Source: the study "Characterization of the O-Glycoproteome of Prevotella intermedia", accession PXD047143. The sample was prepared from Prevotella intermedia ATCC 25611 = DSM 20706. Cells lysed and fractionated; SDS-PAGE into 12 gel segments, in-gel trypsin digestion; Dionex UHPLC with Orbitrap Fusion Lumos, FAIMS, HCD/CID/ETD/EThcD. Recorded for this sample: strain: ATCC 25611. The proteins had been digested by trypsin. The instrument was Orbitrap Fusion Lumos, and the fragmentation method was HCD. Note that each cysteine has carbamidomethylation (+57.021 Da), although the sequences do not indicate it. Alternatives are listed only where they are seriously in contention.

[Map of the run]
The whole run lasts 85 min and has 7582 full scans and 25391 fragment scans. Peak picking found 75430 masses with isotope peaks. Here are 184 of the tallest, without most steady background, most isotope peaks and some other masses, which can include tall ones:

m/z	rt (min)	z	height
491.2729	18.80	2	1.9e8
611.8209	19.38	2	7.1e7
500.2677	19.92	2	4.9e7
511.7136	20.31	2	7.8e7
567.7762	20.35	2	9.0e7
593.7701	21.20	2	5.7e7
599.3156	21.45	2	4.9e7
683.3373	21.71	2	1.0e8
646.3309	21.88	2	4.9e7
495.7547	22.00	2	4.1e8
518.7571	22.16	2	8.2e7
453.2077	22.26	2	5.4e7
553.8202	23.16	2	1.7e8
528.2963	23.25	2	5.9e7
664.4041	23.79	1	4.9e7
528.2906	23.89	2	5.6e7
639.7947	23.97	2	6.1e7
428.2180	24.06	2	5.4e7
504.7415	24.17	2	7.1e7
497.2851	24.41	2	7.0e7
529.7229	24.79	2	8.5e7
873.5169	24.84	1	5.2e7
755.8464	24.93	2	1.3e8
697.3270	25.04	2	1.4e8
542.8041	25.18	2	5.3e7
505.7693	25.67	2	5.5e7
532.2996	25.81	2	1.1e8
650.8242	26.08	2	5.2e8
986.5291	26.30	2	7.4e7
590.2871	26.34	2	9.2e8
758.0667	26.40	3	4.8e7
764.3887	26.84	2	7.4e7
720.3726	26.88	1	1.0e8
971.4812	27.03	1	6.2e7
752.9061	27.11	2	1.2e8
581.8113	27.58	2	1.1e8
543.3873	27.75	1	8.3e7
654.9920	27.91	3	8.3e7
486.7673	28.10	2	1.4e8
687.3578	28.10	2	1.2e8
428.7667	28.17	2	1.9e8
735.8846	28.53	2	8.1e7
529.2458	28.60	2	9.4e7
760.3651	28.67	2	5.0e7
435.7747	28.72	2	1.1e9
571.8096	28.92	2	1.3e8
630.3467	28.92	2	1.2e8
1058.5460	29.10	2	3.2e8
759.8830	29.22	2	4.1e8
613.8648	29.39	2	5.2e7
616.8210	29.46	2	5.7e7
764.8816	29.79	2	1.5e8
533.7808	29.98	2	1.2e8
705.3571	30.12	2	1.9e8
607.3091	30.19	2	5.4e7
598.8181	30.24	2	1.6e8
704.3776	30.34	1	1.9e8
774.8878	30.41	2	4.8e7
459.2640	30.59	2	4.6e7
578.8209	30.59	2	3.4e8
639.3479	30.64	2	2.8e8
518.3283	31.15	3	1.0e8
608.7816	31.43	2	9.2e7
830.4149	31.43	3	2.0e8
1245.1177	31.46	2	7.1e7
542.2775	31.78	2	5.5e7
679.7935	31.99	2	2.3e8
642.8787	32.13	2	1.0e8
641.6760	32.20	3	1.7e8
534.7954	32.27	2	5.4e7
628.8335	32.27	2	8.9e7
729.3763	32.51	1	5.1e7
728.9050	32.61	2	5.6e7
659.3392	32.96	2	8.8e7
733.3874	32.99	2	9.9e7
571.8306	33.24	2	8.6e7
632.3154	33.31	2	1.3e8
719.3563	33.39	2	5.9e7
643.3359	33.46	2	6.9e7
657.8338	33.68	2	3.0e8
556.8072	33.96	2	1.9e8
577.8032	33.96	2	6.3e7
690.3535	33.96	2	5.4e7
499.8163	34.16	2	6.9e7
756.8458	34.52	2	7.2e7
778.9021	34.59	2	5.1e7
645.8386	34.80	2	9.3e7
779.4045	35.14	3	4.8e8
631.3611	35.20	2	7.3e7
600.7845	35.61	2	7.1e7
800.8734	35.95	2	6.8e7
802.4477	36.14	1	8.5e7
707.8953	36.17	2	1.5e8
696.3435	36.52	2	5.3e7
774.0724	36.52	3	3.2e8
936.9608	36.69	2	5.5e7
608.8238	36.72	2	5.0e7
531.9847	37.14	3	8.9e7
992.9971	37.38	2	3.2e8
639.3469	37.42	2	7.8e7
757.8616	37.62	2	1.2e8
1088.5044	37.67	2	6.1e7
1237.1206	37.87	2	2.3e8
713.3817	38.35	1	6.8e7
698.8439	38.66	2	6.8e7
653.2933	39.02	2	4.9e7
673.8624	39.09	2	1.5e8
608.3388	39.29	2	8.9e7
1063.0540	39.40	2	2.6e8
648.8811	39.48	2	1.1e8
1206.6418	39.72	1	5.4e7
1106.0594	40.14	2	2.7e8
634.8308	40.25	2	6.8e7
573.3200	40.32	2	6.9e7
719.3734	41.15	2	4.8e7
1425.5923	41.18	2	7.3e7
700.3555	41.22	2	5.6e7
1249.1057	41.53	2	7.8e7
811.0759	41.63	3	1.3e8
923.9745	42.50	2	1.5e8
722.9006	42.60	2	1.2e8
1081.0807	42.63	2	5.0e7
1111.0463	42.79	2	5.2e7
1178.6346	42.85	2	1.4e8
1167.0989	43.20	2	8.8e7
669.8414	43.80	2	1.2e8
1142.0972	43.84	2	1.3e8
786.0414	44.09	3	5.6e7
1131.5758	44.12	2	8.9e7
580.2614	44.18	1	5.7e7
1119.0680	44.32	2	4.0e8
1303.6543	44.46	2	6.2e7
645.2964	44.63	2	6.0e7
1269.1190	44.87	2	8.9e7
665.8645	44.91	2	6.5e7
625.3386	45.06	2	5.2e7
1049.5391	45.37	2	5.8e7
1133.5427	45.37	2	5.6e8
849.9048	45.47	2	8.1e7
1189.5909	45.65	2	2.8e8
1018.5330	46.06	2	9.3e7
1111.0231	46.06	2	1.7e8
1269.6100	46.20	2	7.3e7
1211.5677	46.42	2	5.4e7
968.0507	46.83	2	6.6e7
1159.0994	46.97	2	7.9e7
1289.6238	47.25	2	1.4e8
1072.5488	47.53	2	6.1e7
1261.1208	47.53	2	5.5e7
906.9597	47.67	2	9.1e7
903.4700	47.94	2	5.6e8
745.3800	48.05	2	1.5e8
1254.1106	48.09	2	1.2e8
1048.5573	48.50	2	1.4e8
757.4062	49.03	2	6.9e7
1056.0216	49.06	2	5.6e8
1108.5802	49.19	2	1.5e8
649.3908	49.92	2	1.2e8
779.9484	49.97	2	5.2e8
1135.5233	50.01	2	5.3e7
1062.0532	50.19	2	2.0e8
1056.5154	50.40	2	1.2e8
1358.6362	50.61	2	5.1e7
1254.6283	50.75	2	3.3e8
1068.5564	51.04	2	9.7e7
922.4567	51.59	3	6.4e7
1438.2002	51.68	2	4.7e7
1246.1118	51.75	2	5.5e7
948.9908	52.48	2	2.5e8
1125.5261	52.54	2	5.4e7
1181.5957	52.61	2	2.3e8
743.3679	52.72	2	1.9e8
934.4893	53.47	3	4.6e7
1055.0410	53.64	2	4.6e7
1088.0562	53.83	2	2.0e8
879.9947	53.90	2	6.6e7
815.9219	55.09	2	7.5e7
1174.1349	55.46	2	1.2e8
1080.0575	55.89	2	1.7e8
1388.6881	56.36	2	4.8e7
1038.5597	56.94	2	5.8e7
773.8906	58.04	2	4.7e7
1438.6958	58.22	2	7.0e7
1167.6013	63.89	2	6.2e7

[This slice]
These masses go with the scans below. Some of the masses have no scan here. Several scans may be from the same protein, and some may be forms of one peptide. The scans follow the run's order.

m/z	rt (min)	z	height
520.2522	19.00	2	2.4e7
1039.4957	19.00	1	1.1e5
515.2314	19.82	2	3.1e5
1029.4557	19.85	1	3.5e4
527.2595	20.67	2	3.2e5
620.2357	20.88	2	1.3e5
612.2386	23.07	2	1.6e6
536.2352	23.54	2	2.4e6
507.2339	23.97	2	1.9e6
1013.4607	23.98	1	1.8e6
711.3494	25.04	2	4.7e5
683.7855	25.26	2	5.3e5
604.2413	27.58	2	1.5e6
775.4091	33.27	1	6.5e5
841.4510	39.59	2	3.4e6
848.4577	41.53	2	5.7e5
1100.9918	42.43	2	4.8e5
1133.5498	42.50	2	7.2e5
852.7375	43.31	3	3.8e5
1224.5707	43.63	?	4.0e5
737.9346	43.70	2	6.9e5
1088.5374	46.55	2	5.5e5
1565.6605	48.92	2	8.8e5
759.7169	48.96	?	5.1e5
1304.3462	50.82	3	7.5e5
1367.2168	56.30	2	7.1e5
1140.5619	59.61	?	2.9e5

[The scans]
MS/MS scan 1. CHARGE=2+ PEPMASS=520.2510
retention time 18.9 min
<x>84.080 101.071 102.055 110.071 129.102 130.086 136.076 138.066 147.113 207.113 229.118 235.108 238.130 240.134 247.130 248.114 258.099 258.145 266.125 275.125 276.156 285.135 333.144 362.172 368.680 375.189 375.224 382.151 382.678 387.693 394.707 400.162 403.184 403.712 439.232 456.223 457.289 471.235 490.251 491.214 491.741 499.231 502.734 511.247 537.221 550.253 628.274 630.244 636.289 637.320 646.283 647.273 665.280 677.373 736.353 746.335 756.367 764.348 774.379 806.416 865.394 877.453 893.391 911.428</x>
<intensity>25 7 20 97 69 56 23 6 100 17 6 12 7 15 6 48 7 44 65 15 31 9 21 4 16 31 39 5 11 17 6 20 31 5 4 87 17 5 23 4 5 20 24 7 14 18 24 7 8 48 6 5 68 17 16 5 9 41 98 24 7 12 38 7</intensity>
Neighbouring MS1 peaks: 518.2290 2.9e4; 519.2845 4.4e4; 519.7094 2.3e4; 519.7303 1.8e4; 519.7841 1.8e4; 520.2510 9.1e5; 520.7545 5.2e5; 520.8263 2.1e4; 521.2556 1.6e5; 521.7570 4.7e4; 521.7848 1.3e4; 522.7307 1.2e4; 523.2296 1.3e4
Identified fragments: 147.113 -> y1 +K | 276.156 -> y2 +E | 375.224 -> y3 +V | 490.251 -> y4 +D | 637.320 -> y5 +F | 774.379 -> y6 +H | 387.693 -> y6^2 | 456.223 -> y7^2 +H | 491.741 -> y8^2 +A | 266.125 -> b3 +GAH | 403.184 -> b4 +H | 550.253 -> b5 +F | 665.280 -> b6 +D | 333.144 -> b6^2 | 764.348 -> b7 +V | 382.678 -> b7^2 | 893.391 -> b8 +E | 129.102 -> y1-18 | 130.086 -> y1-17 | 258.145 -> y2-18 | 756.367 -> y6-18 | 248.114 -> b3-18 | 647.273 -> b6-18 | 746.335 -> b7-18 | 101.071 -> a2 | 238.130 -> a3 | 375.189 -> a4 | 736.353 -> a7 | 865.394 -> a8 | 511.247 -> precursor-18^2 | 229.118 -> int VE | 247.130 -> int HH-28 | 275.125 -> int HH | 285.135 -> int HF | 362.172 -> int FDV | 400.162 -> int HFD | 491.214 -> int FDVE | 499.231 -> int HFDV | 537.221 -> int HHFD | 84.080 -> K-17 immonium | 102.055 -> E immonium | 110.071 -> H immonium
Best match: GAHHFDVEK (confident, 99%)
Source protein: Peptidase T (pepT, A0A2D3NDN6)
Likely also present: YAEGYPGKR, charge 2, m/z 520.76; its peaks: 235.108 -> b2 | 457.289 -> y4 | 677.373 -> y6 | 806.416 -> y7 | 877.453 -> y8

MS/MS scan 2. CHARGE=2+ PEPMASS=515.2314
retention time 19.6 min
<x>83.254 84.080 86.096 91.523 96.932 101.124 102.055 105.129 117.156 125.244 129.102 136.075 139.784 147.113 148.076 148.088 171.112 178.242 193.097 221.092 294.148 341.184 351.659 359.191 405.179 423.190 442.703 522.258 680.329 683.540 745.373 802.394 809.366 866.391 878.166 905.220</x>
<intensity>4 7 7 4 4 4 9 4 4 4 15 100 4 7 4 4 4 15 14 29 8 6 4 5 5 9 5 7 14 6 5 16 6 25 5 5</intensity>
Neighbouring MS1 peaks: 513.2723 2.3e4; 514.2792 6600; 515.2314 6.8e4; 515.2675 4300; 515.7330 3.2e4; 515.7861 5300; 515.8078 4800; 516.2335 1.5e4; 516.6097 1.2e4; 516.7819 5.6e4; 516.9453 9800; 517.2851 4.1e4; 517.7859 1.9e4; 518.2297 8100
Identified fragments: 147.113 -> y1 +K | 294.148 -> y2 +M[Oxidation] | 423.190 -> y3 +E | 522.258 -> y4 +V | 680.329 -> y6 +GT | 809.366 -> y7 +E | 866.391 -> y8 +G | 221.092 -> b2 +YG | 129.102 -> y1-18 | 359.191 -> y3-64 | 405.179 -> y3-18 | 745.373 -> y7-64 | 802.394 -> y8-64 | 193.097 -> a2 | 84.080 -> K-17 immonium | 102.055 -> E immonium | 136.075 -> Y immonium
Best match: YGEGTVEM[Oxidation]K (confident, 99%)
Source protein: Peptidase T (pepT, A0A2D3NDN6)

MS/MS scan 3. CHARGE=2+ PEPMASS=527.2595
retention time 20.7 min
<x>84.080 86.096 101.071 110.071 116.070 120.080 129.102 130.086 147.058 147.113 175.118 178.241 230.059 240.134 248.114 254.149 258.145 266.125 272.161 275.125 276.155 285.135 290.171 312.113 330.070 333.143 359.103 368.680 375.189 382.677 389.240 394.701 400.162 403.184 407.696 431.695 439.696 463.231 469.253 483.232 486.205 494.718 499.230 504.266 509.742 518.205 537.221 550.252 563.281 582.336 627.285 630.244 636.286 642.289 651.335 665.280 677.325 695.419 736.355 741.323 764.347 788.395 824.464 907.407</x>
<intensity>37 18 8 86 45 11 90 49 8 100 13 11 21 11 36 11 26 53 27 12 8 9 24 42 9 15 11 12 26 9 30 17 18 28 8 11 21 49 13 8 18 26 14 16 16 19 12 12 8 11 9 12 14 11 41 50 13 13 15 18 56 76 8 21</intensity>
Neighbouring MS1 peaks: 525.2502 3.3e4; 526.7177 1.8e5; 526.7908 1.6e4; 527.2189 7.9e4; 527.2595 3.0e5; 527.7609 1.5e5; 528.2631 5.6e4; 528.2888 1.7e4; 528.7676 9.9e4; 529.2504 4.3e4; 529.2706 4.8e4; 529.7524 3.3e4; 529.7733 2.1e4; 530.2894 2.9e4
Relative to scan 1, this peptide measures about 14.02 Da heavier. Shared peaks include scan 1's b3, b4, b5, b6, b6^2, b7, b7^2 and y1. Shifted by that mass: scan 1's b8 to 907.407, y2 to 290.171, y3 to 389.240, y4 to 504.266, y5 to 651.335.
Identified fragments: 147.113 -> y1 +K | 290.171 -> y2 +E[Methyl] | 389.240 -> y3 +V | 504.266 -> y4 +D | 651.335 -> y5 +F | 788.395 -> y6 +H | 394.701 -> y6^2 | 463.231 -> y7^2 +H | 266.125 -> b3 +GAH | 403.184 -> b4 +H | 550.252 -> b5 +F | 665.280 -> b6 +D | 333.143 -> b6^2 | 764.347 -> b7 +V | 382.677 -> b7^2 | 907.407 -> b8 +E[Methyl] | 129.102 -> y1-18 | 130.086 -> y1-17 | 272.161 -> y2-18 | 248.114 -> b3-18 | 101.071 -> a2 | 375.189 -> a4 | 736.355 -> a7 | 275.125 -> int HH | 285.135 -> int HF | 400.162 -> int HFD | 499.230 -> int HFDV | 537.221 -> int HHFD | 84.080 -> K-17 immonium | 110.071 -> H immonium | 120.080 -> F immonium
Best match: GAHHFDVE[Methyl]K (fairly confident, 90%)
Source protein: Peptidase T (pepT, A0A2D3NDN6)

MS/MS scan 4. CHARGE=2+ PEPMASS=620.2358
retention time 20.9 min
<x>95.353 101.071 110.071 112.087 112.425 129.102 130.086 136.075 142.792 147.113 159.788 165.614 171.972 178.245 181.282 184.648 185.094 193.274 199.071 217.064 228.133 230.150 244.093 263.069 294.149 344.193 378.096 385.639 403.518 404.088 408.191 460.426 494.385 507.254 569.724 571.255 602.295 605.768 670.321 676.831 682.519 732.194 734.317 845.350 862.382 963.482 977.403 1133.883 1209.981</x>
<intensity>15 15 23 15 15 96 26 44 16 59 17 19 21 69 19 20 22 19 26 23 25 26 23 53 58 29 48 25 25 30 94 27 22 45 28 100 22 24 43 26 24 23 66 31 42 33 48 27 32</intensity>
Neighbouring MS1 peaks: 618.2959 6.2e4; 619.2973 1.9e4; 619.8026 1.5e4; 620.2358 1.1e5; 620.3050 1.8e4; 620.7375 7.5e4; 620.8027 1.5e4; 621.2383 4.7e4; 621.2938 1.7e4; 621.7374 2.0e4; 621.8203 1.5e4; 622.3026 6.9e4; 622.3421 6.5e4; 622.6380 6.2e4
Identified fragments: 147.113 -> y1 +K | 294.149 -> y2 +M[Oxidation] | 408.191 -> y3 +N | 571.255 -> y4 +Y | 734.317 -> y5 +Y | 862.382 -> y6 +Q | 977.403 -> y7 +D | 263.069 -> b2 +M[Oxidation]D | 378.096 -> b3 +D | 129.102 -> y1-18 | 130.086 -> y1-17 | 230.150 -> y2-64 | 344.193 -> y3-64 | 507.254 -> y4-64 | 670.321 -> y5-64 | 845.350 -> y6-17 | 199.071 -> b2-64 | 101.071 -> Q immonium | 136.075 -> Y immonium
Best match: M[Oxidation]DDQYYNM[Oxidation]K (confident, 99%)
Source protein: Peptidase T (pepT, A0A2D3NDN6)

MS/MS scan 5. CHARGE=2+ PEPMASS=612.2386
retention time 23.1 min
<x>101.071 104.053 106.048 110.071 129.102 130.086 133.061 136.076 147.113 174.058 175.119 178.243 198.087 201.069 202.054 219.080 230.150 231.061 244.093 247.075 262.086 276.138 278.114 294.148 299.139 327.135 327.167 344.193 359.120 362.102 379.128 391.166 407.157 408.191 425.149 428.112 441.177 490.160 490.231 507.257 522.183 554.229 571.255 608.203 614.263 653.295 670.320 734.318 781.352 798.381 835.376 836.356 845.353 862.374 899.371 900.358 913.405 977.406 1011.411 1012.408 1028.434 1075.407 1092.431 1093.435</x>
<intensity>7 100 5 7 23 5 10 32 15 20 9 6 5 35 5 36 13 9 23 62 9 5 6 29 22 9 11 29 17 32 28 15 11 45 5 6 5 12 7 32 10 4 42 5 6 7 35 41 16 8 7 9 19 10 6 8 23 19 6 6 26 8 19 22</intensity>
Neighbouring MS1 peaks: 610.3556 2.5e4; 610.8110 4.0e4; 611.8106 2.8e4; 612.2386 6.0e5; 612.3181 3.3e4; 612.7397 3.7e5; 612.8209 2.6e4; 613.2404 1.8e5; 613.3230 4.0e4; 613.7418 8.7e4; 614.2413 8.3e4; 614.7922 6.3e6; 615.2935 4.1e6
Relative to scan 4, the neutral mass is about 15.99 Da lighter. Recurring here: scan 4's y1, y2, y3, y4, y5, y6 and y7. Moved by the same mass: scan 4's b2 to 247.075, b3 to 362.102.
Identified fragments: 147.113 -> y1 +K | 294.148 -> y2 +M[Oxidation] | 408.191 -> y3 +N | 571.255 -> y4 +Y | 734.318 -> y5 +Y | 862.374 -> y6 +Q | 977.406 -> y7 +D | 1092.431 -> y8 +D | 247.075 -> b2 +MD | 362.102 -> b3 +D | 490.160 -> b4 +Q | 129.102 -> y1-18 | 130.086 -> y1-17 | 230.150 -> y2-64 | 276.138 -> y2-18 | 344.193 -> y3-64 | 391.166 -> y3-17 | 507.257 -> y4-64 | 554.229 -> y4-17 | 670.320 -> y5-64 | 798.381 -> y6-64 | 845.353 -> y6-17 | 913.405 -> y7-64 | 1028.434 -> y8-64 | 1075.407 -> y8-17 | 219.080 -> a2 | 231.061 -> int DD | 244.093 -> int DQ | 262.086 -> int NM[Oxidation] | 278.114 -> int YN | 299.139 -> int YY-28 | 327.135 -> int YY | 359.120 -> int DDQ | 407.157 -> int DQY | 425.149 -> int YNM[Oxidation] | 441.177 -> int YYN | 522.183 -> int DDQY | 101.071 -> Q immonium | 104.053 -> M immonium | 136.076 -> Y immonium | 1093.435 -> y8+i
Best match: MDDQYYNM[Oxidation]K (confident, 99%)
Source protein: Peptidase T (pepT, A0A2D3NDN6)

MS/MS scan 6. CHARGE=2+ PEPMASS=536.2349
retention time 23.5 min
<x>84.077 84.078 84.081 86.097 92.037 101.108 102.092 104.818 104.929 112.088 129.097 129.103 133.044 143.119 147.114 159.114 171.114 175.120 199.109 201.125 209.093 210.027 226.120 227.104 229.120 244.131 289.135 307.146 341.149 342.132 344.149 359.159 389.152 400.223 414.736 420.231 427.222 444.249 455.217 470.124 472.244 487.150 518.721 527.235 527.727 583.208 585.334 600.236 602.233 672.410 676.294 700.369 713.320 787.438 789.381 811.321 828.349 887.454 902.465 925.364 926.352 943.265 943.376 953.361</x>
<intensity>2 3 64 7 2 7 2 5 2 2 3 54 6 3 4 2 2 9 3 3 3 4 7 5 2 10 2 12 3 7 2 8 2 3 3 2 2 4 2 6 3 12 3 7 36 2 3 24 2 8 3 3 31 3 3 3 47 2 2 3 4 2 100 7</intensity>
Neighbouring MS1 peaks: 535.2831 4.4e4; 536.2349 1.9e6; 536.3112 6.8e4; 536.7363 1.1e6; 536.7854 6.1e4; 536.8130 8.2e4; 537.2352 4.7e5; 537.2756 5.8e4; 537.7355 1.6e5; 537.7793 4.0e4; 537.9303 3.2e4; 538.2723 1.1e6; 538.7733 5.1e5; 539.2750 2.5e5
Identified fragments: 147.114 -> y1 +K | 943.376 -> y7 | 925.364 -> b7 | 129.103 -> y1-18 | 926.352 -> y7-17 | 101.108 -> a1 | 527.235 -> precursor-18^2 | 527.727 -> precursor-17^2 | 84.081 -> K-17 immonium | 133.044 -> C(cam) immonium
Best match: KVM[Oxidation]ENCM[Oxidation]K (leaning, 65%)
Source protein: Peptidase T (pepT, A0A2D3NDN6), if the peptide is right

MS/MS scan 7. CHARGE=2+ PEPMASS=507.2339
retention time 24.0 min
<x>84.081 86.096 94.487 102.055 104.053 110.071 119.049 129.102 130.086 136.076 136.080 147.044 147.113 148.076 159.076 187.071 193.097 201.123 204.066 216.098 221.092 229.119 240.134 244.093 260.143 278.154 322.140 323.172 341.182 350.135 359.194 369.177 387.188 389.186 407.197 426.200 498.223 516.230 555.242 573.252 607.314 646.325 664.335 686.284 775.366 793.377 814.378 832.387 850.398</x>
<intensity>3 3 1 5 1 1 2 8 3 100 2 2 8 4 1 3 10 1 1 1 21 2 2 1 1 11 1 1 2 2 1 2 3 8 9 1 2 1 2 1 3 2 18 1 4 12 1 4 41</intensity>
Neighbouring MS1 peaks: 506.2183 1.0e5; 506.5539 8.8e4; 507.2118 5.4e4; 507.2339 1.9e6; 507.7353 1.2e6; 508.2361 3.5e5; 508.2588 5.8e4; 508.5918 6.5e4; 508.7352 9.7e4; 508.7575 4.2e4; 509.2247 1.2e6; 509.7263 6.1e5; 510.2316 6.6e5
Relative to scan 2, the neutral mass is about 16.00 Da lighter. Shared peaks include that scan's b2 and y1. Shifted by that mass: scan 2's y2 to 278.154, y3 to 407.197, y6 to 664.335, y7 to 793.377, y8 to 850.398.
Identified fragments: 147.113 -> y1 +K | 278.154 -> y2 +M | 407.197 -> y3 +E | 607.314 -> y5 +TV | 664.335 -> y6 +G | 793.377 -> y7 +E | 850.398 -> y8 +G | 221.092 -> b2 +YG | 350.135 -> b3 +E | 129.102 -> y1-18 | 130.086 -> y1-17 | 260.143 -> y2-18 | 389.186 -> y3-18 | 646.325 -> y6-18 | 775.366 -> y7-18 | 832.387 -> y8-18 | 193.097 -> a2 | 322.140 -> a3 | 159.076 -> int GT | 187.071 -> int GE | 201.123 -> int TV | 229.119 -> int VE | 244.093 -> int GEG | 387.188 -> int EGTV | 84.081 -> K-17 immonium | 102.055 -> E immonium | 104.053 -> M immonium | 136.076 -> Y immonium
Best match: YGEGTVEMK (confident, 99%)
Source protein: Peptidase T (pepT, A0A2D3NDN6)

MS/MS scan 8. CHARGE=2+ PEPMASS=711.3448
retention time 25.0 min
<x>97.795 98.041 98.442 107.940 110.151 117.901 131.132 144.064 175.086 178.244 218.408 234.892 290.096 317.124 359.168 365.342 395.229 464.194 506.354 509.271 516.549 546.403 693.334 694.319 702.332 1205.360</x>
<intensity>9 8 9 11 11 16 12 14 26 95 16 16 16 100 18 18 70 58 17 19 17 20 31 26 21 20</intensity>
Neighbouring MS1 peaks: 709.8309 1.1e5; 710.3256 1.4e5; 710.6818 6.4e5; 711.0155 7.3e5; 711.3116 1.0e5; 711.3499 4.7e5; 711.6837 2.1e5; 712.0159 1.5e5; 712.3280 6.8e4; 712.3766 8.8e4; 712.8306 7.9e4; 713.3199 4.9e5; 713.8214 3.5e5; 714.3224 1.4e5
Identified fragments: no assignments
Best match: unidentified

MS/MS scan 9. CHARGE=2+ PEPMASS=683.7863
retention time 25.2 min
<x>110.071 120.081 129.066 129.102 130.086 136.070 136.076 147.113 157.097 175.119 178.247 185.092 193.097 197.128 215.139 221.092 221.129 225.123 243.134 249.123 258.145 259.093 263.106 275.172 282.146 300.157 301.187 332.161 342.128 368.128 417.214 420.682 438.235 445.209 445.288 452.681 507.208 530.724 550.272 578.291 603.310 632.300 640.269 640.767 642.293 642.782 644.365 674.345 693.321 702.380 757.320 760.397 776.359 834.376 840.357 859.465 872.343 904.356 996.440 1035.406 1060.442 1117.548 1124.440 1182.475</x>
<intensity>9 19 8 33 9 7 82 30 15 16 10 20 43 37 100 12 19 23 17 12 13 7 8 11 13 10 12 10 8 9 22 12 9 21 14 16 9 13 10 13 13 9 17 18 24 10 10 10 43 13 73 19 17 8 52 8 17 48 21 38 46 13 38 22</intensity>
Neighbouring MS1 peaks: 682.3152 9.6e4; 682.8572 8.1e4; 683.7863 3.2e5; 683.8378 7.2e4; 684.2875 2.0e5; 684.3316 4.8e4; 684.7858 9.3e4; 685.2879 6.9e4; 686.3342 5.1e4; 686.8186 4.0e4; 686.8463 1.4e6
Identified fragments: no assignments
Best match: no reliable match

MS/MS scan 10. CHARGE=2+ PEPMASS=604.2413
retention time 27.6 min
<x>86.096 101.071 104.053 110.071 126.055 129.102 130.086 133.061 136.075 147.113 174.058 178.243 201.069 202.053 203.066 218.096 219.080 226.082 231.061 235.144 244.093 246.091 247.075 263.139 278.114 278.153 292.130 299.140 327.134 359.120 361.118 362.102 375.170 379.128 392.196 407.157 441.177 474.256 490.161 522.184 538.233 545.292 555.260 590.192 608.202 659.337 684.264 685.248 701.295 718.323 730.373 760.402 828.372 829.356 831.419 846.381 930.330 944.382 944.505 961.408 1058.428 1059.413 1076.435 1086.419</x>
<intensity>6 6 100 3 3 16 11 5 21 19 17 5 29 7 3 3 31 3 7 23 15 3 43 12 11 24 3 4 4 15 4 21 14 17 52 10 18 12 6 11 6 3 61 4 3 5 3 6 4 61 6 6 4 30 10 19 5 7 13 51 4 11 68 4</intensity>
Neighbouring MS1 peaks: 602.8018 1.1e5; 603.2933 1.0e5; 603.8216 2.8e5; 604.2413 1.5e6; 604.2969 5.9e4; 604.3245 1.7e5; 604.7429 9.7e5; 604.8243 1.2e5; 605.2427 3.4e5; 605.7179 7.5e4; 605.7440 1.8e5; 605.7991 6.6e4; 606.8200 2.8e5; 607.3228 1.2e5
Relative to scan 5, this peptide measures about 15.99 Da lighter. The peaks in common include that scan's b2, b3, b4 and y1. Shifted by that mass: scan 5's y2 to 278.153, y3 to 392.196, y4 to 555.260, y5 to 718.323, y6 to 846.381.
Identified fragments: 147.113 -> y1 +K | 278.153 -> y2 +M | 392.196 -> y3 +N | 555.260 -> y4 +Y | 718.323 -> y5 +Y | 846.381 -> y6 +Q | 961.408 -> y7 +D | 1076.435 -> y8 +D | 247.075 -> b2 +MD | 362.102 -> b3 +D | 490.161 -> b4 +Q | 930.330 -> b7 +YYN | 129.102 -> y1-18 | 130.086 -> y1-17 | 375.170 -> y3-17 | 538.233 -> y4-17 | 701.295 -> y5-17 | 829.356 -> y6-17 | 944.382 -> y7-17 | 1058.428 -> y8-18 | 1059.413 -> y8-17 | 219.080 -> a2 | 203.066 -> int DD-28 | 218.096 -> int NM-28 | 231.061 -> int DD | 244.093 -> int DQ | 246.091 -> int NM | 278.114 -> int YN | 292.130 -> int QY | 299.140 -> int YY-28 | 327.134 -> int YY | 359.120 -> int DDQ | 407.157 -> int DQY | 441.177 -> int YYN | 522.184 -> int DDQY | 101.071 -> Q immonium | 104.053 -> M immonium | 136.075 -> Y immonium
Best match: MDDQYYNMK (confident, 99%)
Source protein: Peptidase T (pepT, A0A2D3NDN6)
Likely also present: YVLTANAPETK, charge 2, m/z 603.82; its peaks: 263.139 -> b2 | 474.256 -> y4 | 545.292 -> y5 | 659.337 -> y6 | 730.373 -> y7 | 831.419 -> y8 | 944.505 -> y9

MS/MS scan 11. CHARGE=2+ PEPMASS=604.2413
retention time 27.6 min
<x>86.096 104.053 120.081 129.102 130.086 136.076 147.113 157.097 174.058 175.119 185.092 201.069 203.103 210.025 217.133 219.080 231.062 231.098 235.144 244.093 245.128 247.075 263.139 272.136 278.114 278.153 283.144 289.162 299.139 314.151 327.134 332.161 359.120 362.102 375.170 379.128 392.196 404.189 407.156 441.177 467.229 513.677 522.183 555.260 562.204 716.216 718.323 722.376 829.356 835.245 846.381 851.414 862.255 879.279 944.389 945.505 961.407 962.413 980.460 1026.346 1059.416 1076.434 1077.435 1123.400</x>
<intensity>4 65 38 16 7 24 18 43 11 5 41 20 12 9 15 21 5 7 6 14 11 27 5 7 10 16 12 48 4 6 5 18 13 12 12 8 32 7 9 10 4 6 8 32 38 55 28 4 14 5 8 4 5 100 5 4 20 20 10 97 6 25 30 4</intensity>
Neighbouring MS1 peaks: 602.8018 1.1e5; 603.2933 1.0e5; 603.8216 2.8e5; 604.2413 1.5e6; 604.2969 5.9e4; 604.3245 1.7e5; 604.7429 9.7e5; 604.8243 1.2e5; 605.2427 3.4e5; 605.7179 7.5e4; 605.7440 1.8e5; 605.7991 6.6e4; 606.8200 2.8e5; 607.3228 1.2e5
Same precursor as scan 10 and at about the same time. Recurring here: scan 10's y1, y2, y3, y4, y5, y6, y7 and y8.
Identified fragments: 147.113 -> y1 +K | 278.153 -> y2 +M | 392.196 -> y3 +N | 555.260 -> y4 +Y | 718.323 -> y5 +Y | 846.381 -> y6 +Q | 961.407 -> y7 +D | 1076.434 -> y8 +D | 247.075 -> b2 +MD | 362.102 -> b3 +D | 129.102 -> y1-18 | 130.086 -> y1-17 | 375.170 -> y3-17 | 829.356 -> y6-17 | 944.389 -> y7-17 | 1059.416 -> y8-17 | 219.080 -> a2 | 359.120 -> int DDQ | 407.156 -> int DQY | 441.177 -> int YYN | 522.183 -> int DDQY | 104.053 -> M immonium | 136.076 -> Y immonium | 962.413 -> y7+i | 1077.435 -> y8+i
Best match: MDDQYYNMK (confident, 99%)
Source protein: Peptidase T (pepT, A0A2D3NDN6)

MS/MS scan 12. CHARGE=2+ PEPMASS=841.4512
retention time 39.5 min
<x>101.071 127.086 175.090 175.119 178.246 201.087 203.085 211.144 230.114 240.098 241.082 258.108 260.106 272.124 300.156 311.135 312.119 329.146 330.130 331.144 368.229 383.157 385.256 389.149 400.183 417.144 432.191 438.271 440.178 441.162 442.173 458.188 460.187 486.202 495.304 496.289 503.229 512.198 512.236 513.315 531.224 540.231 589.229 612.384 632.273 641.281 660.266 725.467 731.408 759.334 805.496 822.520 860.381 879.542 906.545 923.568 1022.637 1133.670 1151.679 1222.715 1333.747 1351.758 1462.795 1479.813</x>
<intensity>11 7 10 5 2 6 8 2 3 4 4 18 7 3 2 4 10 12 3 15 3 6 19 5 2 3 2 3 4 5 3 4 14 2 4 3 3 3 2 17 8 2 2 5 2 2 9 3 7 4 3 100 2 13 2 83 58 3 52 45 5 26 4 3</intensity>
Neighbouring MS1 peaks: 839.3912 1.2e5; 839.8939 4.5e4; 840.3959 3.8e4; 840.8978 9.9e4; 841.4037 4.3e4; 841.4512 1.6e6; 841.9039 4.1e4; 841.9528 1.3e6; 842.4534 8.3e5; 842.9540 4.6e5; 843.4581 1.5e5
Identified fragments: 175.119 -> y1 +R | 385.256 -> y3 +PI | 513.315 -> y4 +Q | 612.384 -> y5 +V | 725.467 -> y6 +L | 822.520 -> y7 +P | 923.568 -> y8 +T | 1022.637 -> y9 +V | 1151.679 -> y10 +E | 1222.715 -> y11 +A | 1351.758 -> y12 +E | 1479.813 -> y13 +Q | 203.085 -> b2 +AM | 331.144 -> b3 +Q | 460.187 -> b4 +E | 531.224 -> b5 +A | 660.266 -> b6 +E | 759.334 -> b7 +V | 860.381 -> b8 +T | 368.229 -> y3-17 | 495.304 -> y4-18 | 496.289 -> y4-17 | 805.496 -> y7-17 | 906.545 -> y8-17 | 1133.670 -> y10-18 | 1333.747 -> y12-18 | 1462.795 -> y13-17 | 731.408 -> y13-18^2 | 442.173 -> b4-18 | 175.090 -> a2 | 432.191 -> a4 | 503.229 -> a5 | 632.273 -> a6 | 201.087 -> int EA | 211.144 -> int PL | 230.114 -> int QE-28 | 240.098 -> int QE-18 | 258.108 -> int QE | 260.106 -> int MQ | 300.156 -> int AEV | 311.135 -> int QEA-18 | 312.119 -> int EAE-18 | 329.146 -> int QEA | 330.130 -> int EAE | 389.149 -> int MQE | 438.271 -> int PLVQ | 458.188 -> int QEAE | 101.071 -> Q immonium
Best match: AMQEAEVTPLVQPIR (confident, 99%)
Source protein: Peptidase T (pepT, A0A2D3NDN6)

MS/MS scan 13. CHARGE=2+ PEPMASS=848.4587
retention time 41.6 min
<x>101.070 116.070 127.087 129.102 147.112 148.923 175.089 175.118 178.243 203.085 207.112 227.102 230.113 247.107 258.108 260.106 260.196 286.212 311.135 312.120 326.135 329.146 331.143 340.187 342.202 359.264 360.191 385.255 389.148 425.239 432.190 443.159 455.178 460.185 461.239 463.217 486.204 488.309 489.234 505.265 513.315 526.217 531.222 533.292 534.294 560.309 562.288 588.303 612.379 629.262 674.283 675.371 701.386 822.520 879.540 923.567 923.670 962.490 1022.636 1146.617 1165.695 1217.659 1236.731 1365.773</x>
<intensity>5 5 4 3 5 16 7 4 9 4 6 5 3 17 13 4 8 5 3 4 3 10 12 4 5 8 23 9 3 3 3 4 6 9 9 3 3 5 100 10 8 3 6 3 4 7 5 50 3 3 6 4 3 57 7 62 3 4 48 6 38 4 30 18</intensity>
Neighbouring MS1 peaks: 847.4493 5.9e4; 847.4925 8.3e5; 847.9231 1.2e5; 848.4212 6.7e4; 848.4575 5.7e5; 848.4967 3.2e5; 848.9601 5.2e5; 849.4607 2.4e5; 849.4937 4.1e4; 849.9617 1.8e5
Relative to scan 12, this peptide measures about 14.02 Da heavier. Shared peaks include that scan's b5, y1, y3, y4, y5, y7, y8 and y9. Shifted by that mass: that scan's b6 to 674.283, y10 to 1165.695, y11 to 1236.731, y12 to 1365.773.
Identified fragments: 175.118 -> y1 +R | 385.255 -> y3 +PI | 513.315 -> y4 +Q | 612.379 -> y5 +V | 822.520 -> y7 +PL | 923.567 -> y8 +T | 1022.636 -> y9 +V | 1165.695 -> y10 +E[Methyl] | 1236.731 -> y11 +A | 1365.773 -> y12 +E | 203.085 -> b2 +AM | 331.143 -> b3 +Q | 460.185 -> b4 +E | 531.222 -> b5 +A | 674.283 -> b6 +E[Methyl] | 443.159 -> b4-17 | 175.089 -> a2 | 432.190 -> a4 | 230.113 -> int QE-28 | 258.108 -> int QE | 260.106 -> int MQ | 311.135 -> int QEA-18 | 329.146 -> int QEA | 389.148 -> int MQE | 101.070 -> Q immonium
Best match: AMQEAE[Methyl]VTPLVQPIR (fairly confident, 90%)
Source protein: Peptidase T (pepT, A0A2D3NDN6)

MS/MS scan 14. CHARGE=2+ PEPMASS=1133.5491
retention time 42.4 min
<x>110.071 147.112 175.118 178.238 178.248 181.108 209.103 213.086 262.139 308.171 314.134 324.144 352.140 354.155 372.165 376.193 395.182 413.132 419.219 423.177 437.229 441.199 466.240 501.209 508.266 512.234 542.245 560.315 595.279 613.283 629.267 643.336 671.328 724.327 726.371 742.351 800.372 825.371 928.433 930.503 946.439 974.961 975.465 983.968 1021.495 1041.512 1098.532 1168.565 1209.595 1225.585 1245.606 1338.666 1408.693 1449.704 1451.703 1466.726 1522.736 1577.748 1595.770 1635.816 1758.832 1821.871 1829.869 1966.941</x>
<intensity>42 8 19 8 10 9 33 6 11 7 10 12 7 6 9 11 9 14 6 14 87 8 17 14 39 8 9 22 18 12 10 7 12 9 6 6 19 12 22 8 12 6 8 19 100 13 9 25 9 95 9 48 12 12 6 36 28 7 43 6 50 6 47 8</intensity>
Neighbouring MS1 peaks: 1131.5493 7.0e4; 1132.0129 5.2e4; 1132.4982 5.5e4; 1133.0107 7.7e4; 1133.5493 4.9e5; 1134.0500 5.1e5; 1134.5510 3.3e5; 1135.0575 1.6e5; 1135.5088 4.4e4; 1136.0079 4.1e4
Identified fragments: 175.118 -> y1 +R | 466.240 -> y3 +QY | 595.279 -> y4 +E | 724.327 -> y5 +E | 825.371 -> y6 +T | 1021.495 -> y8 +PV | 1168.565 -> y9 +F | 1225.585 -> y10 +G | 1338.666 -> y11 +L | 1466.726 -> y12 +Q | 1595.770 -> y13 +E | 1758.832 -> y14 +Y | 1829.869 -> y15 +A | 1966.941 -> y16 +H | 983.968 -> y16^2 | 437.229 -> b3 +IWH | 508.266 -> b4 +A | 671.328 -> b5 +Y | 800.372 -> b6 +E | 928.433 -> b7 +Q | 1041.512 -> b8 +L | 1098.532 -> b9 +G | 1245.606 -> b10 +F | 1449.704 -> y12-17 | 1577.748 -> y13-18 | 974.961 -> y16-18^2 | 419.219 -> b3-18 | 643.336 -> a5 | 181.108 -> int HA-28 | 209.103 -> int HA | 324.144 -> int WH | 372.165 -> int HAY | 395.182 -> int WHA | 501.209 -> int HAYE | 110.071 -> H immonium | 975.465 -> y16-18^2+i
Best match: IWHAYEQLGFPVTEEQYR (confident, 99%)
Source protein: Haloacid dehalogenase (CTM58_09965, A0A2M8TQ62)

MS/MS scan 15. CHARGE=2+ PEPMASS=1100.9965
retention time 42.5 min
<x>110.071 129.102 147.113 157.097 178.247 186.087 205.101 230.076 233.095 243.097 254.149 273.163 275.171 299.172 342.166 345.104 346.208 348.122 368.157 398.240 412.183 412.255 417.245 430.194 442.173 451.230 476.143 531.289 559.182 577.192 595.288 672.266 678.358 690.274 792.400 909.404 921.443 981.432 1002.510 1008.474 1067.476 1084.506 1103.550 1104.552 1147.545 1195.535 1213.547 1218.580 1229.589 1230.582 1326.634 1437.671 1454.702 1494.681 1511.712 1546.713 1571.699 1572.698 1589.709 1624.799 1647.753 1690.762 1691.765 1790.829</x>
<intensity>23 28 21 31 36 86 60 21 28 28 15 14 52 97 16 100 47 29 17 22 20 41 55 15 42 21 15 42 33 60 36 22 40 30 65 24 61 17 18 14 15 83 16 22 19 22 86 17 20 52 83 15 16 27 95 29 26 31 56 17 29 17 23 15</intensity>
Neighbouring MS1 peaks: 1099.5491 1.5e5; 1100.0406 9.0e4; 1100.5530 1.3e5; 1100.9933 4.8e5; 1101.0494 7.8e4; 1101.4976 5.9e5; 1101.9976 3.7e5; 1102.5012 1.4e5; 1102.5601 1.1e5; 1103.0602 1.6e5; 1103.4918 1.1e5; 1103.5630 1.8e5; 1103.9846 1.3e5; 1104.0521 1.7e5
Identified fragments: 147.113 -> y1 +K | 275.171 -> y3 +GA | 346.208 -> y4 +A | 417.245 -> y5 +A | 531.289 -> y6 +N | 678.358 -> y7 +F | 792.400 -> y8 +N | 921.443 -> y9 +E | 1084.506 -> y10 +Y | 1213.547 -> y11 +E | 1326.634 -> y12 +L | 1454.702 -> y13 +Q | 1511.712 -> y14 +G | 1624.799 -> y15 +I | 233.095 -> b2 +TM | 348.122 -> b3 +D | 577.192 -> b6 +GGD | 690.274 -> b7 +I | 129.102 -> y1-18 | 1067.476 -> y10-17 | 1195.535 -> y11-18 | 1437.671 -> y13-17 | 1494.681 -> y14-17 | 559.182 -> b6-18 | 672.266 -> b7-18 | 205.101 -> a2 | 186.087 -> int GQ | 230.076 -> int DGG | 299.172 -> int IGQ | 345.104 -> int DGGD | 412.255 -> int IGQL
Best match: TMDGGDIGQLEYENFNAAGAK (confident, 99%)
Source protein: Peptidase T (pepT, A0A2D3NDN6)

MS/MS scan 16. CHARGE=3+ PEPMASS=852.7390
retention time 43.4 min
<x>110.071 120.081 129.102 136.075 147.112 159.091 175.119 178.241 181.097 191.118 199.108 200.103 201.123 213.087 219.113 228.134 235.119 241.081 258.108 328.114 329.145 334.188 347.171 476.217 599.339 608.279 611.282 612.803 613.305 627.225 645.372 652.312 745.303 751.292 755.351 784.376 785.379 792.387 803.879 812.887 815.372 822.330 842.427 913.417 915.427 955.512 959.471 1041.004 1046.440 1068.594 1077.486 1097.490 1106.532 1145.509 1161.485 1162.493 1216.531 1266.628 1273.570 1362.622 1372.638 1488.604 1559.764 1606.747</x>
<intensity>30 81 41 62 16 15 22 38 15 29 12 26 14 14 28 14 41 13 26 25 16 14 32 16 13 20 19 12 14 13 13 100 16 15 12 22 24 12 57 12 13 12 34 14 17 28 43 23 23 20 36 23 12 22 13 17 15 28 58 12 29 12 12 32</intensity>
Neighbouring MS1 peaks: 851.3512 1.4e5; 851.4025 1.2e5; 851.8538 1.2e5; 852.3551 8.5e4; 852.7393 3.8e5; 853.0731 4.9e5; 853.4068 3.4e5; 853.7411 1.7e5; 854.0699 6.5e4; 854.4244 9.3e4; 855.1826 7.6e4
Identified fragments: 147.112 -> y1 +K | 652.312 -> y5 | 815.372 -> y6 +Y | 1046.440 -> y8 +CA | 1145.509 -> y9 +V | 1273.570 -> y11 +GA | 1372.638 -> y12 +V | 755.351 -> y13^2 +H | 1606.747 -> y14 +P | 803.879 -> y14^2 | 959.471 -> y17^2 +PTL | 1041.004 -> y18^2 +Y | 219.113 -> b2 +FA | 347.171 -> b3 +Q | 476.217 -> b4 +E | 129.102 -> y1-18 | 191.118 -> a2 | 181.097 -> int PT-18 | 199.108 -> int PT | 200.103 -> int AQ | 228.134 -> int VGA | 235.119 -> int PH | 258.108 -> int QE | 329.145 -> int AQE | 334.188 -> int PHV | 645.372 -> int PTLPHV | 110.071 -> H immonium | 120.081 -> F immonium | 136.075 -> Y immonium
Best match: FAQEYPTLPHVGAVCAYPCFTK (confident, 99%)
Source protein: Deoxyribose-phosphate aldolase (PI172_0233, A0AAD1BHP0)

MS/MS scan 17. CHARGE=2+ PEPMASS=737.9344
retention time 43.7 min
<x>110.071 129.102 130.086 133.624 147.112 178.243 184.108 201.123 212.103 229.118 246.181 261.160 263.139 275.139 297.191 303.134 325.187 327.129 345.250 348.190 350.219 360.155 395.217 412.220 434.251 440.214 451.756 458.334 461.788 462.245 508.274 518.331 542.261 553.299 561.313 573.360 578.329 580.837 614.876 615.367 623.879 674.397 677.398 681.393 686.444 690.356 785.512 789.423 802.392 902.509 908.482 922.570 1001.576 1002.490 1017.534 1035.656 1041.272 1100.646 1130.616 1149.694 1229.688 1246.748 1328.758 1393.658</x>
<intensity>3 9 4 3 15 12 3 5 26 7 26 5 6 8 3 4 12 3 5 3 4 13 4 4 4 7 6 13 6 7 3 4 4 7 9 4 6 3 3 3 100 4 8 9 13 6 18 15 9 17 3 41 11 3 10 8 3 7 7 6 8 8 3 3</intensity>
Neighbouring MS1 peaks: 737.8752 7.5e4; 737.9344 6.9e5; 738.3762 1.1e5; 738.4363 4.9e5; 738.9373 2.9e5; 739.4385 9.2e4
Identified fragments: 147.112 -> y1 +K | 246.181 -> y2 +V | 345.250 -> y3 +V | 458.334 -> y4 +L | 573.360 -> y5 +D | 686.444 -> y6 +I | 785.512 -> y7 +V | 922.570 -> y8 +H | 461.788 -> y8^2 | 1035.656 -> y9 +I | 518.331 -> y9^2 | 1149.694 -> y10 +N | 1246.748 -> y11 +P | 623.879 -> y11^2 | 681.393 -> y12^2 +D | 229.118 -> b2 +ID | 440.214 -> b4 +PN | 553.299 -> b5 +I | 690.356 -> b6 +H | 789.423 -> b7 +V | 395.217 -> b7^2 | 902.509 -> b8 +I | 451.756 -> b8^2 | 1017.534 -> b9 +D | 1130.616 -> b10 +L | 1229.688 -> b11 +V | 1328.758 -> b12 +V | 129.102 -> y1-18 | 130.086 -> y1-17 | 614.876 -> y11-18^2 | 615.367 -> y11-17^2 | 201.123 -> a2 | 412.220 -> a4 | 184.108 -> int PN-28 | 212.103 -> int PN | 325.187 -> int PNI | 327.129 -> int DPN | 350.219 -> int IHV | 462.245 -> int PNIH | 561.313 -> int PNIHV | 674.397 -> int PNIHVI | 110.071 -> H immonium
Best match: IDPNIHVIDLVVK (confident, 99%)
Source protein: Peptidase T (pepT, A0A2D3NDN6)

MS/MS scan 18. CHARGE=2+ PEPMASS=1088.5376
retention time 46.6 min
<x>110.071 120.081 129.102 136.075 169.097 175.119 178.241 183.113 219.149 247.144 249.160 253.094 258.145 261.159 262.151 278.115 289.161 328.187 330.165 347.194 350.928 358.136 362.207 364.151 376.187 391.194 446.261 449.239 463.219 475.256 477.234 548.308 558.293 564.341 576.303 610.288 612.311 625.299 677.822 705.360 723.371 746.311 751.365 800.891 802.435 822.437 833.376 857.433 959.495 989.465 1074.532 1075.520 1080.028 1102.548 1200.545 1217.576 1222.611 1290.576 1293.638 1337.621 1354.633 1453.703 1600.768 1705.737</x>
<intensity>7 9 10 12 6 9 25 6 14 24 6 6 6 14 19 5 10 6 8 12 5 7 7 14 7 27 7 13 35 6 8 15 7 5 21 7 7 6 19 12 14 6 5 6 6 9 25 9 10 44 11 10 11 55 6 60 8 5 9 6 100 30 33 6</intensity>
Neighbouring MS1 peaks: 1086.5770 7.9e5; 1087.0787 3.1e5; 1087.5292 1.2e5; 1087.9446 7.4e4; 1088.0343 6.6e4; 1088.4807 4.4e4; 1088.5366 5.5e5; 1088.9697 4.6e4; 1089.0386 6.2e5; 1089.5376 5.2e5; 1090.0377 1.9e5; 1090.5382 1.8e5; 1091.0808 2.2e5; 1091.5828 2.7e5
Identified fragments: 175.119 -> y1 +R | 262.151 -> y2 +S | 391.194 -> y3 +E | 833.376 -> y7 | 989.465 -> y9 +GV | 1102.548 -> y10 +L | 1217.576 -> y11 +D | 1354.633 -> y12 +H | 677.822 -> y12^2 | 1453.703 -> y13 +V | 1600.768 -> y14 +F | 800.891 -> y14^2 | 857.433 -> y15^2 +I | 247.144 -> b2 +VF | 463.219 -> b4 +TD | 576.303 -> b5 +I | 723.371 -> b6 +F | 822.437 -> b7 +V | 959.495 -> b8 +H | 1074.532 -> b9 +D | 1200.545 -> y11-17 | 558.293 -> b5-18 | 705.360 -> b6-18 | 219.149 -> a2 | 548.308 -> a5 | 1080.028 -> precursor-17^2 | 253.094 -> int HD | 261.159 -> int IF | 330.165 -> int TDI | 364.151 -> int FTD | 376.187 -> int DIF | 475.256 -> int DIFV | 477.234 -> int FTDI | 110.071 -> H immonium | 120.081 -> F immonium
Best match: VFTDIFVHDLGVNNVDESR (confident, 99%)
Source protein: Hydrolase (CTM53_08380, A0AAJ3RUG9)

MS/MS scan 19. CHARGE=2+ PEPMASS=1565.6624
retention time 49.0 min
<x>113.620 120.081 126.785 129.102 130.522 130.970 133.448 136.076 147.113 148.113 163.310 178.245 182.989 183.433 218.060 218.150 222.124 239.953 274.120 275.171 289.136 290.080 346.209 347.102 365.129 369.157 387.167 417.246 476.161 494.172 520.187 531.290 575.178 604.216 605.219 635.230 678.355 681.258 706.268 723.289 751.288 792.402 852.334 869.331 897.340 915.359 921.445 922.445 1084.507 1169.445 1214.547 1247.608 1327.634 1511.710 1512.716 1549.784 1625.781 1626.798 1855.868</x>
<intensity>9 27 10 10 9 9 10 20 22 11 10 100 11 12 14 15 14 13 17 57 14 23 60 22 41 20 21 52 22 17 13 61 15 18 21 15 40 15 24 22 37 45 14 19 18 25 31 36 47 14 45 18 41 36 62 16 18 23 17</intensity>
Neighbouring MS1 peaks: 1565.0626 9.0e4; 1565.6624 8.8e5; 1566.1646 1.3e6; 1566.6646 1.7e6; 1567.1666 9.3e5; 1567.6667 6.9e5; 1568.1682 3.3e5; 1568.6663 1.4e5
Relative to scan 15, this peptide measures about 929.33 Da heavier. The peaks in common include that scan's y4, y5, y6, y7, y8, y9, y10 and y14.
Identified fragments: 147.113 -> y1 +K | 218.150 -> y2 +A | 275.171 -> y3 +G | 346.209 -> y4 +A | 417.246 -> y5 +A | 531.290 -> y6 +N | 678.355 -> y7 +F | 792.402 -> y8 +N | 921.445 -> y9 +E | 1084.507 -> y10 +Y | 1511.710 -> y14 | 365.129 -> b3 +FGC | 494.172 -> b4 +E | 751.288 -> b6 +WA | 129.102 -> y1-18 | 476.161 -> b4-18 | 723.289 -> a6 | 218.060 -> int GC | 290.080 -> int CE | 347.102 -> int GCE | 369.157 -> int EWA-18 | 387.167 -> int EWA | 120.081 -> F immonium | 136.076 -> Y immonium | 922.445 -> y9+i | 1512.716 -> y14+i
Best match: FGCEWAYTM[Oxidation]DGGDIGQLEYENFNAAGAK (confident, 99%)
Source protein: Peptidase T (pepT, A0A2D3NDN6)

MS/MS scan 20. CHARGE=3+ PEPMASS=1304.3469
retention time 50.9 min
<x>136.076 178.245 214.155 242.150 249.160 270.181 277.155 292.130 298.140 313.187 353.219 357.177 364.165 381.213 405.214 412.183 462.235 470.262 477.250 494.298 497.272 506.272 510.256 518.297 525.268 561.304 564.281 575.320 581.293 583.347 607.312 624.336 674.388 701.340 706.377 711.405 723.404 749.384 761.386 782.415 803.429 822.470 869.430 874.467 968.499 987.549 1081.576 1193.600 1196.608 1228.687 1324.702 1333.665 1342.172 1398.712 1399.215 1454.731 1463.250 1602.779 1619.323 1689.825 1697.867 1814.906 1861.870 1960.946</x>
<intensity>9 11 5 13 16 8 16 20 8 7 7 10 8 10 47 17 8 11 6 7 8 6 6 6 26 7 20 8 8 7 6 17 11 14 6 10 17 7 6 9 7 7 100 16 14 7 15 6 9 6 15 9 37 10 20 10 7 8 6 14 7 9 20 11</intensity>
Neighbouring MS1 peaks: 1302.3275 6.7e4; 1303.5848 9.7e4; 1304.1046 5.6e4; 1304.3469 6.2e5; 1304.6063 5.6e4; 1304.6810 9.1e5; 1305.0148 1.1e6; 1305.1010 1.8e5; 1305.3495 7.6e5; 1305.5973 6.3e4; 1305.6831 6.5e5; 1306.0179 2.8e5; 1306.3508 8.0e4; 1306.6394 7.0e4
Identified fragments: 364.165 -> y3 +GCK | 477.250 -> y4 +I | 564.281 -> y5 +S | 701.340 -> y6 +H | 869.430 -> y8 +PA | 968.499 -> y9 +V | 1081.576 -> y10 +I | 1196.608 -> y11 +D | 1324.702 -> y12 +K | 1689.825 -> y15 +SYD | 1861.870 -> y17 +GD | 1960.946 -> y18 +V | 1193.600 -> y22^2 | 1342.172 -> y25^2 +PAE | 1398.712 -> y26^2 +L | 1619.323 -> y30^2 | 277.155 -> b2 +IY | 405.214 -> b3 +Q | 518.297 -> b4 +L | 575.320 -> b5 +G | 674.388 -> b6 +V | 803.429 -> b7 +E | 874.467 -> b8 +A | 987.549 -> b9 +L | 1228.687 -> b11 +QL | 1333.665 -> y25-17^2 | 249.160 -> a2 | 214.155 -> int QL-28 | 242.150 -> int QL | 270.181 -> int LGV | 292.130 -> int YQ | 298.140 -> int PAE | 313.187 -> int ALQ | 357.177 -> int ENI | 412.183 -> int PAEN | 462.235 -> int YQLG | 506.272 -> int PAHSI | 525.268 -> int PAENI | 624.336 -> int PAENIV | 136.076 -> Y immonium | 1399.215 -> y26^2+i
Best match: IYQLGVEALQLPAENIVVVGDSYDKDIVPAHSIGCK (confident, 99%)
Source protein: Haloacid dehalogenase (CTM58_09965, A0A2M8TQ62)

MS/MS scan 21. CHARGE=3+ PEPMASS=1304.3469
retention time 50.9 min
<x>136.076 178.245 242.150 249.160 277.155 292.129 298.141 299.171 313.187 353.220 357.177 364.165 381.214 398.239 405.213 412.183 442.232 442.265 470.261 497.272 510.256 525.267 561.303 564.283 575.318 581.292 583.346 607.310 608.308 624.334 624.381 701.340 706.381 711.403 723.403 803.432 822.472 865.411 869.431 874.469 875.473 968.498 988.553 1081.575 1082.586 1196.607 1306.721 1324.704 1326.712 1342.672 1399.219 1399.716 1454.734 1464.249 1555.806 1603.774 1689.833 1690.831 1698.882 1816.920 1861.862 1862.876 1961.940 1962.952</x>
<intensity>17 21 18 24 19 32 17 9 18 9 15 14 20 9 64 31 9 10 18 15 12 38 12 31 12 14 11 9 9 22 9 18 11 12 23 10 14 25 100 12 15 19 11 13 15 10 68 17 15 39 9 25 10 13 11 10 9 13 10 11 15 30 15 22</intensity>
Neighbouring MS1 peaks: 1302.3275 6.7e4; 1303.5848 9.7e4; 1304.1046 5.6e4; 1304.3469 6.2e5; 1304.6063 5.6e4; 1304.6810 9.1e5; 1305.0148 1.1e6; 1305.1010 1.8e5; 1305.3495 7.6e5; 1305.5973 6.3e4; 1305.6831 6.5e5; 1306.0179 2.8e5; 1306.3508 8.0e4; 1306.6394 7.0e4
Same precursor as scan 20 and at about the same time. Recurring here: that scan's y6, y8, y9, y10, y11, y12, y15 and y17.
Identified fragments: 364.165 -> y3 +GCK | 564.283 -> y5 +SI | 701.340 -> y6 +H | 869.431 -> y8 +PA | 968.498 -> y9 +V | 1081.575 -> y10 +I | 1196.607 -> y11 +D | 1324.704 -> y12 +K | 1689.833 -> y15 +SYD | 1861.862 -> y17 +GD | 277.155 -> b2 +IY | 405.213 -> b3 +Q | 575.318 -> b5 +LG | 803.432 -> b7 +VE | 874.469 -> b8 +A | 249.160 -> a2 | 298.141 -> int PAE | 299.171 -> int QLG | 313.187 -> int ALQ | 357.177 -> int ENI | 398.239 -> int QLGV | 412.183 -> int PAEN | 442.232 -> int EALQ | 525.267 -> int PAENI | 624.334 -> int PAENIV | 136.076 -> Y immonium | 1082.586 -> y10+i | 1690.831 -> y15+i | 1862.876 -> y17+i
Best match: IYQLGVEALQLPAENIVVVGDSYDKDIVPAHSIGCK (fairly confident, 90%)
Source protein: Haloacid dehalogenase (CTM58_09965, A0A2M8TQ62)

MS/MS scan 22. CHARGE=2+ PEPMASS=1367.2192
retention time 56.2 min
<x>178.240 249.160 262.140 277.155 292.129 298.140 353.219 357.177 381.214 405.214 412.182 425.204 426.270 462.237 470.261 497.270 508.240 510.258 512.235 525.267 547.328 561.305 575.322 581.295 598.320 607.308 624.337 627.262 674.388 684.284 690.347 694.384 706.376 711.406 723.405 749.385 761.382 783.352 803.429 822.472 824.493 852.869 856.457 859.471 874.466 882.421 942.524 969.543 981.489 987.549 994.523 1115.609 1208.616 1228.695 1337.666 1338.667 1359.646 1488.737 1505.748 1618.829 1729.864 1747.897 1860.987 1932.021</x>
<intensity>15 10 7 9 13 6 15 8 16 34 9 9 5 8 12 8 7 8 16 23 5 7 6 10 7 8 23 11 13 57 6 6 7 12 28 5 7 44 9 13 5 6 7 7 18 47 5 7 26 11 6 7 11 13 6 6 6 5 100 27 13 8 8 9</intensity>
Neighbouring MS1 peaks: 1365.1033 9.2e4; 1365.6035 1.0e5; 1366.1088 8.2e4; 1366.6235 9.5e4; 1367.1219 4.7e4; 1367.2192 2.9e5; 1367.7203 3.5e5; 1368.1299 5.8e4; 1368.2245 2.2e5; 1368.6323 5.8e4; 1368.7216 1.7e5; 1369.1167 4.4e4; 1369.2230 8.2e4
Compared with scan 20, the neutral mass is about 1177.60 Da lighter. The peaks in common include scan 20's b2, b3, b5, b6, b7, b8, b9 and b11. Shifted by that mass: scan 20's y15 to 512.235 (y4 here), y17 to 684.284 (y6 here), y18 to 783.352 (y7 here).
Identified fragments: 262.140 -> y2 +DK | 425.204 -> y3 +Y | 512.235 -> y4 +S | 627.262 -> y5 +D | 684.284 -> y6 +G | 783.352 -> y7 +V | 882.421 -> y8 +V | 981.489 -> y9 +V | 1208.616 -> y11 +NI | 1337.666 -> y12 +E | 1505.748 -> y14 +PA | 1618.829 -> y15 +L | 277.155 -> b2 +IY | 405.214 -> b3 +Q | 575.322 -> b5 +LG | 674.388 -> b6 +V | 803.429 -> b7 +E | 874.466 -> b8 +A | 987.549 -> b9 +L | 1115.609 -> b10 +Q | 1228.695 -> b11 +L | 1729.864 -> y16-17 | 856.457 -> b8-18 | 969.543 -> b9-18 | 249.160 -> a2 | 547.328 -> a5 | 292.129 -> int YQ | 298.140 -> int PAE | 357.177 -> int ENI | 412.182 -> int PAEN | 426.270 -> int ALQL | 462.237 -> int YQLG | 525.267 -> int PAENI | 624.337 -> int PAENIV | 1338.667 -> y12+i
Best match: IYQLGVEALQLPAENIVVVGDSYDK (confident, 99%)
Source protein: Haloacid dehalogenase (CTM58_09965, A0A2M8TQ62)

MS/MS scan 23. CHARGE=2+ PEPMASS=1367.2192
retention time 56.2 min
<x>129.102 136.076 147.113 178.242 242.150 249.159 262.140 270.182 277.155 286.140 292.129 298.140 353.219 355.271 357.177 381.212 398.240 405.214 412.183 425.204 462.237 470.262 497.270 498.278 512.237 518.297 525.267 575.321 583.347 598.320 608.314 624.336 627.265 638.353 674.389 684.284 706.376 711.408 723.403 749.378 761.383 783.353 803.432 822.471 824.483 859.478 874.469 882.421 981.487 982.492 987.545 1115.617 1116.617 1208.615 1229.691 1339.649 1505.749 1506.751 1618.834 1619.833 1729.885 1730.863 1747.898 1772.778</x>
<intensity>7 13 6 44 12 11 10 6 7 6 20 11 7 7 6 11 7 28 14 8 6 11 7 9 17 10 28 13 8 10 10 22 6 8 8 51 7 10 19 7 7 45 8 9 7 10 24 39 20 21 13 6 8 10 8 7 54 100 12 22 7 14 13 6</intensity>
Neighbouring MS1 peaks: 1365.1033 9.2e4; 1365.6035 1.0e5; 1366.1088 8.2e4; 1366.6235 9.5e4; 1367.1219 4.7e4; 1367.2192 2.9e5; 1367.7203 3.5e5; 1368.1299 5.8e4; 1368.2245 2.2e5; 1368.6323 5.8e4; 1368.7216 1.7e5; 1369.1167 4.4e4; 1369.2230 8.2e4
The same precursor as scan 22 and at about the same time. Recurring here: scan 22's y5, y6, y7, y8, y9, y11, y14 and y15.
Identified fragments: 147.113 -> y1 +K | 262.140 -> y2 +D | 425.204 -> y3 +Y | 512.237 -> y4 +S | 627.265 -> y5 +D | 684.284 -> y6 +G | 783.353 -> y7 +V | 882.421 -> y8 +V | 981.487 -> y9 +V | 1208.615 -> y11 +NI | 1505.749 -> y14 +PAE | 1618.834 -> y15 +L | 277.155 -> b2 +IY | 405.214 -> b3 +Q | 518.297 -> b4 +L | 575.321 -> b5 +G | 674.389 -> b6 +V | 803.432 -> b7 +E | 874.469 -> b8 +A | 987.545 -> b9 +L | 1115.617 -> b10 +Q | 129.102 -> y1-18 | 249.159 -> a2 | 242.150 -> int QL | 270.182 -> int LGV | 286.140 -> int GVE | 292.129 -> int YQ | 298.140 -> int PAE | 357.177 -> int ENI | 398.240 -> int QLGV | 412.183 -> int PAEN | 462.237 -> int YQLG | 525.267 -> int PAENI | 624.336 -> int PAENIV | 136.076 -> Y immonium | 982.492 -> y9+i | 1116.617 -> b10+i | 1619.833 -> y15+i
Best match: IYQLGVEALQLPAENIVVVGDSYDK (confident, 99%)
Source protein: Haloacid dehalogenase (CTM58_09965, A0A2M8TQ62)

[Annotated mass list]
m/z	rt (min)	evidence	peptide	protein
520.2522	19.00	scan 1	GAHHFDVEK	pepT
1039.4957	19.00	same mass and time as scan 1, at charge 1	GAHHFDVEK	pepT
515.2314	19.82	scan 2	YGEGTVEM[Oxidation]K	pepT
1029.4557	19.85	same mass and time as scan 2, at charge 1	YGEGTVEM[Oxidation]K	pepT
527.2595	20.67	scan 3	GAHHFDVE[Methyl]K	pepT
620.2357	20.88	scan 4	M[Oxidation]DDQYYNM[Oxidation]K	pepT
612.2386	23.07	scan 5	MDDQYYNM[Oxidation]K	pepT
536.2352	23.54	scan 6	KVM[Oxidation]ENCM[Oxidation]K (uncertain)	pepT, if the peptide is right
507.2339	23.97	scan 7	YGEGTVEMK	pepT
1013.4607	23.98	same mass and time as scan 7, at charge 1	YGEGTVEMK	pepT
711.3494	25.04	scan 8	unassigned	-
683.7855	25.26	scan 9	unassigned	-
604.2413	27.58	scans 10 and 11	MDDQYYNMK	pepT
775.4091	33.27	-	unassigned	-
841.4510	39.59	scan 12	AMQEAEVTPLVQPIR	pepT
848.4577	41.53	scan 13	AMQEAE[Methyl]VTPLVQPIR	pepT
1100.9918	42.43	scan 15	TMDGGDIGQLEYENFNAAGAK	pepT
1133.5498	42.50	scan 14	IWHAYEQLGFPVTEEQYR	Haloacid dehalogenase (A0A2M8TQ62)
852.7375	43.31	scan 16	FAQEYPTLPHVGAVCAYPCFTK	Deoxyribose-phosphate aldolase (A0AAD1BHP0)
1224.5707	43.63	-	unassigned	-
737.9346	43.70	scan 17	IDPNIHVIDLVVK	pepT
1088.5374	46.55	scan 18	VFTDIFVHDLGVNNVDESR	Hydrolase (A0AAJ3RUG9)
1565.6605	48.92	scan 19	FGCEWAYTM[Oxidation]DGGDIGQLEYENFNAAGAK	pepT
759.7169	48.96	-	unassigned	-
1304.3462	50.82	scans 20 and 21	IYQLGVEALQLPAENIVVVGDSYDKDIVPAHSIGCK	Haloacid dehalogenase (A0A2M8TQ62)
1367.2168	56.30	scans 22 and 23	IYQLGVEALQLPAENIVVVGDSYDK	Haloacid dehalogenase (A0A2M8TQ62)
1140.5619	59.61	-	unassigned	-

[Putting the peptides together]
- Scans 1, 2, 3, 4, 5, 7, 10, 11, 12, 13, 15, 17 and 19: 7 peptides of Peptidase T (pepT, A0A2D3NDN6). These scans cover residues 177-213, 304-321 and 324-351 of its 407 residues. Scan 6 may belong here too.
- Scans 14, 20, 21, 22 and 23: 3 peptides of Haloacid dehalogenase (CTM58_09965, A0A2M8TQ62). These scans cover residues 24-41 and 167-202 of its 233 residues.